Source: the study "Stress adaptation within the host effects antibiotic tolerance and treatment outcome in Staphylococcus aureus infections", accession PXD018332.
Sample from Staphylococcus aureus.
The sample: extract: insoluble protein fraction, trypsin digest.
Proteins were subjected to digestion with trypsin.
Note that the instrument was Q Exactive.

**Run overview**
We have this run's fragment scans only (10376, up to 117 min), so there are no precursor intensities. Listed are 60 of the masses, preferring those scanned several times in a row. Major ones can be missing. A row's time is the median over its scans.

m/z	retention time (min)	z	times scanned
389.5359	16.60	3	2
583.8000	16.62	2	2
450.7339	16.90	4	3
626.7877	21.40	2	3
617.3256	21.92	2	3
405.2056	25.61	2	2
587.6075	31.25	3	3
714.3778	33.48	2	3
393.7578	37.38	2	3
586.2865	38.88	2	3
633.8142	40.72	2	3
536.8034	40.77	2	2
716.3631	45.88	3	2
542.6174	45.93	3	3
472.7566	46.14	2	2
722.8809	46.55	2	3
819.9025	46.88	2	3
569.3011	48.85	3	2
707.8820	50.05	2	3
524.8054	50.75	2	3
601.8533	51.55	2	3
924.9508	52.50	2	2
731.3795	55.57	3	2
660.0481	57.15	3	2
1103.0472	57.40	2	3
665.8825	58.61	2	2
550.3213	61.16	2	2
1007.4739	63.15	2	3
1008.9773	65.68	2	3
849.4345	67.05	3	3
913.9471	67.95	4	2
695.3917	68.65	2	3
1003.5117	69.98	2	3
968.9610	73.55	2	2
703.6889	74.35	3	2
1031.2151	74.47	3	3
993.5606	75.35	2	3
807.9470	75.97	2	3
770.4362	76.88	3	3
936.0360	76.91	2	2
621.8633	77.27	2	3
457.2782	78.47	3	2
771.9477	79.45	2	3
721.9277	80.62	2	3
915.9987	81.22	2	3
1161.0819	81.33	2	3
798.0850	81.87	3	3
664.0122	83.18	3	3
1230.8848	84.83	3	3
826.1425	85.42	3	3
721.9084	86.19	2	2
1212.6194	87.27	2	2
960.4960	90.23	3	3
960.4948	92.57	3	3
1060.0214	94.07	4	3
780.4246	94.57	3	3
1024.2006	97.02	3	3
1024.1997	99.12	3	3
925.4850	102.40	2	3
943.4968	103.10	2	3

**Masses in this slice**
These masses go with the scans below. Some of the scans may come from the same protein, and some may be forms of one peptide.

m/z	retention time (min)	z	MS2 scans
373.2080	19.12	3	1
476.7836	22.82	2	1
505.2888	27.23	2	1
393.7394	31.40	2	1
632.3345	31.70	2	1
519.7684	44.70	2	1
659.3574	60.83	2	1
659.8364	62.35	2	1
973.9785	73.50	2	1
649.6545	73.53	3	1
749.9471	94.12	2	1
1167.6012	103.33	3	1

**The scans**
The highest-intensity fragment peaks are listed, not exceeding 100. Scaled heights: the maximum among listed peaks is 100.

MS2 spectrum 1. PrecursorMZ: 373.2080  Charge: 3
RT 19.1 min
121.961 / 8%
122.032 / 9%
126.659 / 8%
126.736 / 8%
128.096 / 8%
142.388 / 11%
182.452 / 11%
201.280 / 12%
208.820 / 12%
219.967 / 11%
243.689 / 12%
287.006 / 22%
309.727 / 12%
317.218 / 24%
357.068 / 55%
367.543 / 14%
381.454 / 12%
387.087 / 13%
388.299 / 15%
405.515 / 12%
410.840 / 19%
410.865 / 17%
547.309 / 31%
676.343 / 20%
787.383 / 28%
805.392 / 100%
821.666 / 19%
Assignment: AIKEETELGK (0.90)
Protein: Adenylate kinase (adk, P65201)
Ion assignments:
805.392 y7
547.309 y5
787.383 y7-H2O
317.218 y3
676.343 y6

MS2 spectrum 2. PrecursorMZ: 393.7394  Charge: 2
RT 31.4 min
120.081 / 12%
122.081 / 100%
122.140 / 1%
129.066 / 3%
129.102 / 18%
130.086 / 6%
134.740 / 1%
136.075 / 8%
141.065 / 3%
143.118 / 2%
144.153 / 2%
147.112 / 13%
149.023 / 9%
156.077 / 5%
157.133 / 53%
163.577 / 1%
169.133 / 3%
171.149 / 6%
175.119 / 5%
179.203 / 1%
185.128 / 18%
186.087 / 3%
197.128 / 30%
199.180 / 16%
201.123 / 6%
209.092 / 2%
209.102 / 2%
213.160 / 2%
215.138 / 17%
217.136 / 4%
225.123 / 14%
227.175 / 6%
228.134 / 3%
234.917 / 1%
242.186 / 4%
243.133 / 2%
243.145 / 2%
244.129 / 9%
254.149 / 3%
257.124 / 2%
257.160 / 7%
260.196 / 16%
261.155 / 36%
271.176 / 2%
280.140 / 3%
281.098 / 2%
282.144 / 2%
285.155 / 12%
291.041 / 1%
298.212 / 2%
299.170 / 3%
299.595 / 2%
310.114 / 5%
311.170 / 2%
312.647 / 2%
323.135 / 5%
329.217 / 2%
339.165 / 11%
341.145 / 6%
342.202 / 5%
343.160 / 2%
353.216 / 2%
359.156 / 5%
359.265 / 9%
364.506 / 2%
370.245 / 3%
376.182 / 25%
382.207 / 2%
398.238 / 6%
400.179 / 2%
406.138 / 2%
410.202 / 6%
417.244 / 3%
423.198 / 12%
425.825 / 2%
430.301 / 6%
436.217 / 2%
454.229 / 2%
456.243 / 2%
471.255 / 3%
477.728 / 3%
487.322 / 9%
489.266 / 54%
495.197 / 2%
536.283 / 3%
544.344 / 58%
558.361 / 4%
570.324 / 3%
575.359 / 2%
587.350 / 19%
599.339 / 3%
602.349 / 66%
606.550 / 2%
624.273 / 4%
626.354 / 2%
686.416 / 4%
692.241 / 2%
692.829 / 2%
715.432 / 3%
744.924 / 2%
Assignment: ALILDNK (0.99)
Protein: DNA topoisomerase 3 (topB, Q99S17)
Ion assignments:
602.349 y5
489.266 y4
157.133 a2
261.155 y2
376.182 y3
185.128 b2
129.102 y1-H2O
147.112 y1
244.129 y2-NH3
130.086 y1-NH3
342.202 internal-ILD
359.156 y3-NH3
715.432 y6
471.255 y4-H2O
343.160 internal-LDN
456.243 internal-ILDN
243.145 y2-H2O
298.212 b3

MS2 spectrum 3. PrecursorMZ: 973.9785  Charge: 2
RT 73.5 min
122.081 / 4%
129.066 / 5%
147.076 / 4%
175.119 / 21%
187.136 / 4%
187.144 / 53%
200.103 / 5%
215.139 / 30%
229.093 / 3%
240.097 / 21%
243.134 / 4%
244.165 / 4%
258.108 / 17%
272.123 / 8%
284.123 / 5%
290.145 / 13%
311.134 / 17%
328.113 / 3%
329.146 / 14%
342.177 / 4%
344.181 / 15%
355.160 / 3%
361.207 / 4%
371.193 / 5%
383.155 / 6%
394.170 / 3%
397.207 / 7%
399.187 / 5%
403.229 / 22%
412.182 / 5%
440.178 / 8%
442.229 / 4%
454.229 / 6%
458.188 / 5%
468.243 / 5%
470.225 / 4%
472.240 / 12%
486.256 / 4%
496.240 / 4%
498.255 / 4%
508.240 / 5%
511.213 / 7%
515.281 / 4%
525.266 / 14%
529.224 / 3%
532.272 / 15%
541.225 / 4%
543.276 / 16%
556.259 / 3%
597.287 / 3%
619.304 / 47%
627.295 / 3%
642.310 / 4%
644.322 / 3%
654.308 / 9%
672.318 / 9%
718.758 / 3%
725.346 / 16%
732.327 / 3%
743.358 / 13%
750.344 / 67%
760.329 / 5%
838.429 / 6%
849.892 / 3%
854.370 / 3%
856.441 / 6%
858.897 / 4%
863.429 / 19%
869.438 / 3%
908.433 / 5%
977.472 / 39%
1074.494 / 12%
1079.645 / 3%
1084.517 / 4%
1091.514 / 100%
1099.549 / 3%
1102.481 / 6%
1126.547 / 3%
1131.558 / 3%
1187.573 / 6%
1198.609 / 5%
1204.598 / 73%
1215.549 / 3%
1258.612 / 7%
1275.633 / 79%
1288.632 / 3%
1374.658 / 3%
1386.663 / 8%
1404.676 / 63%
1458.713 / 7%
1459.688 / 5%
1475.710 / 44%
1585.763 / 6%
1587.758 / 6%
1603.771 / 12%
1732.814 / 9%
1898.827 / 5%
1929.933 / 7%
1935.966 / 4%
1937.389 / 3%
Assignment: TIEQAEALNNIMSELDR (0.99)
Protein: Adenylate kinase (adk, P65201)
Ion assignments:
1091.514 y9
1275.633 y11
1204.598 y10
750.344 y6
1404.676 y12
187.144 a2
619.304 y5
1475.710 y13
977.472 y8
215.139 b2
403.229 y3
175.119 y1
240.097 internal-EQ-H2O
863.429 y7
311.134 internal-EQA-H2O
258.108 internal-EQ
725.346 b7-H2O
543.276 b5
532.272 y4
344.181 b3
525.266 b5-H2O
329.146 internal-EQA
743.358 b7
290.145 y2
1603.771 y14
1074.494 y9-NH3
472.240 b4
1732.814 y15
672.318 b6
654.308 b6-H2O
1386.663 y12-H2O
272.123 internal-AEA
1258.612 y11-NH3
856.441 b8
1187.573 y10-NH3
1585.763 y14-H2O
838.429 b8-H2O
454.229 b4-H2O
200.103 internal-QA
458.188 internal-EQAE
371.193 internal-IEQ
243.134 internal-IE
515.281 a5
1084.517 b10
442.229 internal-IEQA
342.177 internal-LNN
229.093 internal-NN
644.322 a6
732.327 y6-H2O

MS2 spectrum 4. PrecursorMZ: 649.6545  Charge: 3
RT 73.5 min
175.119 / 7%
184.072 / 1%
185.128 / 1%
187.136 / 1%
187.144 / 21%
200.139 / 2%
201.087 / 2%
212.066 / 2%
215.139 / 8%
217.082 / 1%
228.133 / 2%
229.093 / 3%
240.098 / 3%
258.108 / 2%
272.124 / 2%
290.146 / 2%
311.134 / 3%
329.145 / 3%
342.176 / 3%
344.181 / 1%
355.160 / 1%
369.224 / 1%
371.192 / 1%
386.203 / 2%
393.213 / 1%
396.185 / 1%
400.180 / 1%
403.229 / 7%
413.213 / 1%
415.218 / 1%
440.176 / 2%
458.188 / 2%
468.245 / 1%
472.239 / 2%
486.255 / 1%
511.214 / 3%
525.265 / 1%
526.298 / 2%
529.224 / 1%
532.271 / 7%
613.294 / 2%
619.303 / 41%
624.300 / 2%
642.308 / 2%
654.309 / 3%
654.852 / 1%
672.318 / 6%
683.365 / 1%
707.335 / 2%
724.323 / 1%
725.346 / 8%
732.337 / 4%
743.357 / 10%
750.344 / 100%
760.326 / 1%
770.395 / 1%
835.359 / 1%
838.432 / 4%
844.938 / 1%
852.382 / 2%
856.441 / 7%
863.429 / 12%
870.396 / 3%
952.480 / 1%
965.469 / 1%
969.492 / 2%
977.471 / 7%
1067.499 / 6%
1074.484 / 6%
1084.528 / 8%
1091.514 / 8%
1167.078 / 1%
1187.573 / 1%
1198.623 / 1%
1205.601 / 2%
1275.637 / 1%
Same neutral mass as scan 3, in a different charge state and at about the same time. Recurring here: scan 3's y3, y4, y5, y6, y7, y8, y9 and y11.
Assignment: TIEQAEALNNIMSELDR (0.99)
Protein: Adenylate kinase (adk, P65201)
Ion assignments:
750.344 y6
619.303 y5
187.144 a2
863.429 y7
743.357 b7
725.346 b7-H2O
215.139 b2
1084.528 b10
1091.514 y9
403.229 y3
856.441 b8
977.471 y8
175.119 y1
532.271 y4
1067.499 b10-NH3
672.318 b6
1074.484 y9-NH3
732.337 y6-H2O
838.432 b8-H2O
311.134 internal-EQA-H2O
229.093 internal-NN
240.098 internal-EQ-H2O
329.145 internal-EQA
342.176 internal-LNN
654.309 b6-H2O
272.124 internal-AEA
201.087 internal-AE
200.139 internal-LN-CO
472.239 b4
258.108 internal-EQ
386.203 y3-NH3
290.146 y2
228.133 internal-LN
458.188 internal-EQAE
413.213 internal-ALNN
344.181 b3
400.180 internal-QAEA
525.265 b5-H2O
217.082 internal-SE
1187.573 y10-NH3
1275.637 y11
371.192 internal-IEQ
952.480 b9-H2O
185.128 internal-AL

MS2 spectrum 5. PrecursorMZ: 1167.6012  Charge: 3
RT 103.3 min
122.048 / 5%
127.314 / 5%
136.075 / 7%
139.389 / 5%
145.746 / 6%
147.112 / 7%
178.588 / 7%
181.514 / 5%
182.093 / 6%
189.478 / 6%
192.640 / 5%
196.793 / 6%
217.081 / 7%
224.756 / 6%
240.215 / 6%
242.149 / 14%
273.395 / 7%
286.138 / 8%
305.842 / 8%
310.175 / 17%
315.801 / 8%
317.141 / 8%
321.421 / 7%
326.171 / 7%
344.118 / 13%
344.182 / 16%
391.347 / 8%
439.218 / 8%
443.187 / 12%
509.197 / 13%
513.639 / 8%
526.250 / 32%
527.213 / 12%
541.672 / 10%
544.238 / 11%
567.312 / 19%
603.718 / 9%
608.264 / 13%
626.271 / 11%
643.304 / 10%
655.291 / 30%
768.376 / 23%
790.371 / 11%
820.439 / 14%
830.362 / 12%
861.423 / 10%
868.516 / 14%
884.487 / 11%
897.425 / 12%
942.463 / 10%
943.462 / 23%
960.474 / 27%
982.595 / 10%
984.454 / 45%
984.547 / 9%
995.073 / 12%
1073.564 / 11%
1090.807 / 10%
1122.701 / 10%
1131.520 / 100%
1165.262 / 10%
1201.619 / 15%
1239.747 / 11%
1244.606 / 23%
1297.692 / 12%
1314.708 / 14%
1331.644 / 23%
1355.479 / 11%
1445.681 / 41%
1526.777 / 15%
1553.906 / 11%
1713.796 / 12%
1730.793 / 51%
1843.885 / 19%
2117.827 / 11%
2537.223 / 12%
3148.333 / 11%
Assignment: VNNDTVFGILQLETLLGDINSIFSEIESEYK (0.90)
Protein: HTH-type transcriptional regulator rot (rot, Q99TA4)
Ion assignments:
1131.520 y9
1730.793 y15
984.454 y8
1445.681 y12
526.250 y4
655.291 y5
960.474 b9
943.462 b9-NH3
1244.606 y10
768.376 y6
1331.644 y11
1843.885 y16
310.175 y2
344.182 internal-LET
1526.777 b14-H2O
1201.619 b11
1314.708 b12
242.149 internal-LQ
344.118 internal-NND
1713.796 y15-NH3
443.187 b4
897.425 y7
1297.692 b12-NH3
527.213 b5-NH3
830.362 b8-NH3
626.271 b6-NH3
1073.564 b10
790.371 b7
544.238 b5
643.304 b6
942.463 b9-H2O
286.138 internal-LGD
439.218 y3
326.171 internal-LET-H2O
147.112 y1
217.081 internal-DT
136.075 imm Y

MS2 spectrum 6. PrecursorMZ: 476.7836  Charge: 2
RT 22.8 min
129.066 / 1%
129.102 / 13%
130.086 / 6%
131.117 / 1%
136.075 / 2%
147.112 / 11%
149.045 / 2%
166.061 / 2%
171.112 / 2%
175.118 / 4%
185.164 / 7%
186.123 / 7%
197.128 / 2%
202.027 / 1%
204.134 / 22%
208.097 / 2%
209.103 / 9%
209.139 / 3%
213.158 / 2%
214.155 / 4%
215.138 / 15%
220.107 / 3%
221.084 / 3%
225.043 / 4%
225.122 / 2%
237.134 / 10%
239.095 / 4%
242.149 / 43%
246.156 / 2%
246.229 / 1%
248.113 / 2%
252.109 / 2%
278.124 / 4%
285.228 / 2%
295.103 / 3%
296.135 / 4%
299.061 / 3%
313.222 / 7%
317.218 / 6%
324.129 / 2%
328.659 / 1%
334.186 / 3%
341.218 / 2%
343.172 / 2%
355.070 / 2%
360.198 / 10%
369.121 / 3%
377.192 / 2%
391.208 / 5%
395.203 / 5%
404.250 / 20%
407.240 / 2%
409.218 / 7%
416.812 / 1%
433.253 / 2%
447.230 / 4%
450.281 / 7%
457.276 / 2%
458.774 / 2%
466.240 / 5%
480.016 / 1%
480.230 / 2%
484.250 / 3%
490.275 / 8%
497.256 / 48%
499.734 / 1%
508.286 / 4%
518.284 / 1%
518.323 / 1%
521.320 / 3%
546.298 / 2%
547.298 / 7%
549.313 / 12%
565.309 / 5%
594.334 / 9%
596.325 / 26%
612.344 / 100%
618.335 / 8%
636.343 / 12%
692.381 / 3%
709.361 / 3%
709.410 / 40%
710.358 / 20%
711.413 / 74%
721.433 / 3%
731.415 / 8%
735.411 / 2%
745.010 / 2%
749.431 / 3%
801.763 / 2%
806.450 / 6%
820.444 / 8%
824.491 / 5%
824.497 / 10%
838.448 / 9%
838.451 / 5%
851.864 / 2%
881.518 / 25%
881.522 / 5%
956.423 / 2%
Assignment: AGIVHASIGK (0.99)
Protein: Large ribosomal subunit protein uL1 (rplA, P66091)
Ion assignments:
612.344 y6
711.413 y7
242.149 b3
204.134 y2
404.250 y4
129.102 y1-H2O
549.313 b6
636.343 b7
147.112 y1
237.134 internal-VH
824.497 y8
209.103 internal-HA
594.334 y6-H2O
731.415 b8-H2O
618.335 b7-H2O
185.164 internal-IV-CO
186.123 y2-H2O
409.218 internal-HASI
313.222 a4
130.086 y1-NH3
806.450 b9
317.218 y3
395.203 internal-VHAS
881.522 y9
214.155 a3
296.135 internal-HAS
278.124 internal-HAS-H2O
721.433 a8
749.431 b8
209.139 internal-VH-CO
521.320 a6
171.112 internal-GI
341.218 b4
213.158 internal-IV
407.240 internal-GIVH
457.276 y5-H2O
129.066 b2
Probable co-eluting peptide: LELVHNAR, 2+, precursor 476.27. Ions: y1 175.118, y2 246.156, y3 360.198, y4 497.256, y5 596.325, y6 709.410, y7 838.451

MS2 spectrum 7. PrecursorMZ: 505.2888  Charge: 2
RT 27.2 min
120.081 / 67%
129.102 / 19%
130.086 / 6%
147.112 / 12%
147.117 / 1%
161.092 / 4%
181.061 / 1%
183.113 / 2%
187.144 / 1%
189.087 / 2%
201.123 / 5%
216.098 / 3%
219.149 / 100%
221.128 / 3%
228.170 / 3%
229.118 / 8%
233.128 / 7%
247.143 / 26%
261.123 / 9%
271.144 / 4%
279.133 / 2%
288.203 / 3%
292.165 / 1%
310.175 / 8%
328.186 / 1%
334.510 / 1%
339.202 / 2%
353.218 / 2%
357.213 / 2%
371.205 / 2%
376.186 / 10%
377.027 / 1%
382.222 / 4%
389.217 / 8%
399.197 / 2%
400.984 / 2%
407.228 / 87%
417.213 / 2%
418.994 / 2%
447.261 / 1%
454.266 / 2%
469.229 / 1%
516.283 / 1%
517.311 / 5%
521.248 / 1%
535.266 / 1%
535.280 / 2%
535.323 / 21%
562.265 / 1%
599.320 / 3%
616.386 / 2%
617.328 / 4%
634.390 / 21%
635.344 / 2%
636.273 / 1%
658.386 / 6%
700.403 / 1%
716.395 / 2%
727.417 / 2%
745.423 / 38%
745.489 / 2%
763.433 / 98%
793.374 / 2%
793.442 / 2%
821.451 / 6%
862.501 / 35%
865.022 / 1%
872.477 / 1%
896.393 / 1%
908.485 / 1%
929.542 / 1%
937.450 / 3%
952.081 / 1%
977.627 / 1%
Assignment: FVEVKPYK (0.99)
Protein: HTH-type transcriptional regulator rot (rot, Q99TA4)
Ion assignments:
219.149 a2
763.433 y6
407.228 y3
120.081 imm F
745.423 y6-H2O
862.501 y7
247.143 b2
634.390 y5
535.323 y4
129.102 y1-H2O
147.112 y1
376.186 b3
261.123 internal-PY
389.217 y3-H2O
229.118 internal-VE
310.175 y2
233.128 internal-PY-CO
130.086 y1-NH3
517.311 y4-H2O
201.123 internal-VE-CO
382.222 y6^2
228.170 internal-VK
339.202 internal-EVK-H2O
454.266 internal-EVKP
357.213 internal-EVK
328.186 internal-VEV
292.165 y2-H2O
700.403 b6

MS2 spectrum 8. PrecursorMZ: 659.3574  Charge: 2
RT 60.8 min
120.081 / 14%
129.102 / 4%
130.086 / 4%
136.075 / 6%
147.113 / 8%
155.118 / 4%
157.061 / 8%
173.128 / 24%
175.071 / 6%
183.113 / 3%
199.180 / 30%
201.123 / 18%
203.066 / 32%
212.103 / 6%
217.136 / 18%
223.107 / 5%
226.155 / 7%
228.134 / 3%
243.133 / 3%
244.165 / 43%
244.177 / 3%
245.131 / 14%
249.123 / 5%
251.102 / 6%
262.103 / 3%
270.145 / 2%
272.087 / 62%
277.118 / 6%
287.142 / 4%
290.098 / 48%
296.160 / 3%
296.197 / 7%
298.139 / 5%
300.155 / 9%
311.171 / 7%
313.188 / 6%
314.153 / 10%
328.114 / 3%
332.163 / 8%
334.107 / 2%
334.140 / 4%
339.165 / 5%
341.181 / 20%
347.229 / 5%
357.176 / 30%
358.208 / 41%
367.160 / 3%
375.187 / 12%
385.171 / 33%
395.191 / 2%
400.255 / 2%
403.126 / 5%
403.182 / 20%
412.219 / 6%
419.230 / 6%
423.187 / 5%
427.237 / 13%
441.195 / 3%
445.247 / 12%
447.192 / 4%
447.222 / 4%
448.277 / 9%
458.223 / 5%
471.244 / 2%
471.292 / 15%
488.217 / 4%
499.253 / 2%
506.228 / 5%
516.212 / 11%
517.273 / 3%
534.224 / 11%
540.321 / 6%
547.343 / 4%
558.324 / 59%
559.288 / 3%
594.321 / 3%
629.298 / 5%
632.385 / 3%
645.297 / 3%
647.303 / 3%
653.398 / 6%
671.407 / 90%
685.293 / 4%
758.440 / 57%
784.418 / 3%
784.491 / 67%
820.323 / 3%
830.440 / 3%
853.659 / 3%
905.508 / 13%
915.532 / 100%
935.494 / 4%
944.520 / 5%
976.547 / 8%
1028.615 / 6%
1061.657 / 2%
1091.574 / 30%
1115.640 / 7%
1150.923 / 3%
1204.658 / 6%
Assignment: SDSIMILSINPK (0.99)
Protein: Transcriptional regulator LytR (lytR_2, A0A6K1I1E2)
Ion assignments:
915.532 y8
671.407 y6
784.491 y7
272.087 b3-H2O
558.324 y5
290.098 b3
244.165 y2
358.208 y3
385.171 b4-H2O
203.066 b2
173.128 internal-SI-CO
403.182 b4
341.181 y3-NH3
217.136 internal-IM-CO
201.123 internal-SI
471.292 y4
245.131 internal-IM
375.187 a4
445.247 internal-SIMI
516.212 b5-H2O
534.224 b5
314.153 internal-SIM-H2O
147.113 y1
332.163 internal-SIM
226.155 y2-H2O
1115.640 y10
412.219 internal-SINP
175.071 a2
653.398 y6-H2O
1028.615 y9
212.103 internal-NP
506.228 a5
629.298 b6-H2O
129.102 y1-H2O
130.086 y1-NH3
447.192 internal-DSIM
228.134 internal-IN
183.113 internal-SI-H2O
262.103 a3
647.303 b6

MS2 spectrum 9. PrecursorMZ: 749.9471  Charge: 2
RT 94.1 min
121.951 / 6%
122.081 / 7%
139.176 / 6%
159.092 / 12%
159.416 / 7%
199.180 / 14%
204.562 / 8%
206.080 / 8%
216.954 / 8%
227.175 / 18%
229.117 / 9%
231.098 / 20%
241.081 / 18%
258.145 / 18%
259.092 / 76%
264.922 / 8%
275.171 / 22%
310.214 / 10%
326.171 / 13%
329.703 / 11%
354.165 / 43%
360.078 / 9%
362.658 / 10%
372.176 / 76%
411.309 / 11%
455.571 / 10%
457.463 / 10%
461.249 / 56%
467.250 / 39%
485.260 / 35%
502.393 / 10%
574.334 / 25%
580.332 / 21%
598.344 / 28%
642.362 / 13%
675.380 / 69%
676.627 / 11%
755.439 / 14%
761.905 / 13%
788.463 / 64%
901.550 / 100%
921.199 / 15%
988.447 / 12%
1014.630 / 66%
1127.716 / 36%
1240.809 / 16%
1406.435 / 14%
Assignment: EEILILLTLWQK (0.99)
Protein: HTH-type transcriptional regulator rot (rot, Q99TA4)
Ion assignments:
901.550 y7
372.176 b3
259.092 b2
675.380 y5
1014.630 y8
788.463 y6
461.249 y3
354.165 b3-H2O
467.250 b4-H2O
1127.716 y9
485.260 b4
598.344 b5
574.334 y4
275.171 y2
580.332 b5-H2O
231.098 a2
241.081 b2-H2O
258.145 y2-NH3
227.175 internal-IL
1240.809 y10
199.180 internal-IL-CO
159.092 imm W

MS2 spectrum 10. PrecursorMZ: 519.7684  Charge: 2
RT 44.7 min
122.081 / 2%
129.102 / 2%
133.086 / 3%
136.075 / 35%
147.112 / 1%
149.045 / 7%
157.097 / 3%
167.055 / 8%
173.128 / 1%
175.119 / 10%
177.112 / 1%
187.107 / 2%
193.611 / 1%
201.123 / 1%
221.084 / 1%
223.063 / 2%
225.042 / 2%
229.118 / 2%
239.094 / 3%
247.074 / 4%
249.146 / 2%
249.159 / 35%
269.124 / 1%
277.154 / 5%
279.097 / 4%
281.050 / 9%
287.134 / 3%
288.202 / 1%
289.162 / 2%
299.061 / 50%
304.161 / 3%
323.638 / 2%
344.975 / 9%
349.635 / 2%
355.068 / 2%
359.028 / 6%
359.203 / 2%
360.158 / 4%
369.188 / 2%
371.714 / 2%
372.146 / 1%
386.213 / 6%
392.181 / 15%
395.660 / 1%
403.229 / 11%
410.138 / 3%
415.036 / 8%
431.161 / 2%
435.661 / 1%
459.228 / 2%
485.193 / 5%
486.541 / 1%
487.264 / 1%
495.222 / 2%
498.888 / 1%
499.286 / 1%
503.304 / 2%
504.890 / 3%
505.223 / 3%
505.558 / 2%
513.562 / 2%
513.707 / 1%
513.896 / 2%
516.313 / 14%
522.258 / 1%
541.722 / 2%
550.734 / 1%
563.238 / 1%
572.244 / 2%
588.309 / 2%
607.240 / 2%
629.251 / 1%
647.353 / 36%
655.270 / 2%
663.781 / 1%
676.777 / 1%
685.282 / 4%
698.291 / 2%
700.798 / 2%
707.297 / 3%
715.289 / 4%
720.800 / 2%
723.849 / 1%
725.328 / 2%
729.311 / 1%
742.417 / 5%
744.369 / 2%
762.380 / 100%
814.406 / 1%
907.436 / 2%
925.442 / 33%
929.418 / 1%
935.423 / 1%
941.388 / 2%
Assignment: LYDMIVER (0.99)
Protein: DNA topoisomerase 3 (topB, Q99S17)
Ion assignments:
762.380 y6
647.353 y5
249.159 a2
136.075 imm Y
925.442 y7
392.181 b3
516.313 y4
403.229 y3
175.119 y1
277.154 b2
247.074 internal-DM
360.158 internal-DMI
279.097 internal-YD
410.138 internal-YDM
287.134 y2-NH3
304.161 y2
744.369 y6-H2O
229.118 internal-VE
907.436 y7-H2O
459.228 internal-DMIV
499.286 y4-NH3
201.123 internal-VE-CO

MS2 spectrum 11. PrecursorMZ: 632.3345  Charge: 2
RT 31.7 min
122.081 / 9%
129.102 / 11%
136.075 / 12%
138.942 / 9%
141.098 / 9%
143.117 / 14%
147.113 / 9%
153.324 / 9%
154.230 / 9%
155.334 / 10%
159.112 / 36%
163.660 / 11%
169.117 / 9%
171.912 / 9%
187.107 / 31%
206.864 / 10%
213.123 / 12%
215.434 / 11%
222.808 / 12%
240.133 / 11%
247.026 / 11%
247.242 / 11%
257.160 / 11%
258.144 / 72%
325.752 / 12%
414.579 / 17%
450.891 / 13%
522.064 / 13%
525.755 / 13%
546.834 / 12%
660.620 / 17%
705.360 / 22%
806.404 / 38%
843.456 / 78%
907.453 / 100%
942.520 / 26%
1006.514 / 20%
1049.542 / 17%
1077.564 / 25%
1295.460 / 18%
Assignment: SVAVTTTM[+15.9949]GPGVK (0.98)
Protein: Large ribosomal subunit protein uL1 (rplA, P66091)
Ion assignments:
907.453 y9
843.456 y9-CH4SO
258.144 b3
806.404 y8
159.112 a2
187.107 b2
942.520 y10-CH4SO
1077.564 y11
705.360 y7
1006.514 y10
240.133 b3-H2O
129.102 y1-H2O
147.113 y1

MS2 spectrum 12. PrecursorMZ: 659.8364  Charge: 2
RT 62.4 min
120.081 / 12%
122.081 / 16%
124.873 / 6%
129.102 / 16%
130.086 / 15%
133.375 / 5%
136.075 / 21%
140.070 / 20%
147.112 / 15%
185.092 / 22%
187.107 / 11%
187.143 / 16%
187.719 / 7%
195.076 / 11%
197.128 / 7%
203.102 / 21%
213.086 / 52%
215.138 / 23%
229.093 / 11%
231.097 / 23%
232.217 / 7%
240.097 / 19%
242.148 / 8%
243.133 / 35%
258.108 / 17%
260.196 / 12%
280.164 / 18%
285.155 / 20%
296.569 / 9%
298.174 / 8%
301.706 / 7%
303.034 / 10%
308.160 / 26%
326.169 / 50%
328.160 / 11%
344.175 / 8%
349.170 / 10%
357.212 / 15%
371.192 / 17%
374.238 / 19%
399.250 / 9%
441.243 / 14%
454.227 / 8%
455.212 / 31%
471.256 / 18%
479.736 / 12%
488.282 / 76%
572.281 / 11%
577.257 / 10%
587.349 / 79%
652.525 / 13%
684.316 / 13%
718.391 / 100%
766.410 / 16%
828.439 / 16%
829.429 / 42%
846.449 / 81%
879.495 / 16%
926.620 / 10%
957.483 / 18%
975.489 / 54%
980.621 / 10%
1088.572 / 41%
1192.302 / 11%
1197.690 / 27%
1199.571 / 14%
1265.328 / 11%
Assignment: ETLEQMVNNLK (0.99)
Protein: DNA topoisomerase 3 (topB, Q99S17)
Ion assignments:
718.391 y6
846.449 y7
587.349 y5
488.282 y4
975.489 y8
213.086 b2-H2O
326.169 b3-H2O
1088.572 y9
243.133 internal-LE
455.212 b4-H2O
231.097 b2
215.138 internal-TL
203.102 a2
240.097 internal-EQ-H2O
374.238 y3
471.256 y4-NH3
957.483 y8-H2O
371.192 internal-LEQ
258.108 internal-EQ
129.102 y1-H2O
187.143 internal-TL-CO
130.086 y1-NH3
357.212 y3-NH3
147.112 y1
441.243 internal-VNNL
479.736 y8-NH3^2
260.196 y2
328.160 internal-VNN
229.093 internal-NN
197.128 internal-TL-H2O

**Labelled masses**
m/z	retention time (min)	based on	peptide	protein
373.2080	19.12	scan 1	AIKEETELGK	adk
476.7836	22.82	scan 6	AGIVHASIGK	rplA
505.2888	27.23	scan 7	FVEVKPYK	rot
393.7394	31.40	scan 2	ALILDNK	topB
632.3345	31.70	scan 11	SVAVTTTM[+15.9949]GPGVK	rplA
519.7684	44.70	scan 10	LYDMIVER	topB
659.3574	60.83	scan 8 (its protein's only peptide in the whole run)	SDSIMILSINPK	Transcriptional regulator LytR (A0A6K1I1E2) (rests on one peptide)
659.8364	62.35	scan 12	ETLEQMVNNLK	topB
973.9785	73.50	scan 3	TIEQAEALNNIMSELDR	adk
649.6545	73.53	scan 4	TIEQAEALNNIMSELDR	adk
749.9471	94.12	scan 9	EEILILLTLWQK	rot
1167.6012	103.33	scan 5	VNNDTVFGILQLETLLGDINSIFSEIESEYK	rot

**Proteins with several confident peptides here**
- Scans 1, 3 and 4: 2 peptides of Adenylate kinase (adk, P65201). These scans cover residues 38-47 and 89-105 of its 215 residues.
- Scans 2, 10 and 12: 3 peptides of DNA topoisomerase 3 (topB, Q99S17). These scans cover residues 89-95, 237-247 and 382-389 of its 711 residues.
- Scans 5, 7 and 9: 3 peptides of HTH-type transcriptional regulator rot (rot, Q99TA4). These scans cover residues 37-67, 71-82 and 93-100 of its 166 residues.
- Scans 6 and 11: 2 peptides of Large ribosomal subunit protein uL1 (rplA, P66091). These scans cover residues 168-177 and 211-223 of its 230 residues.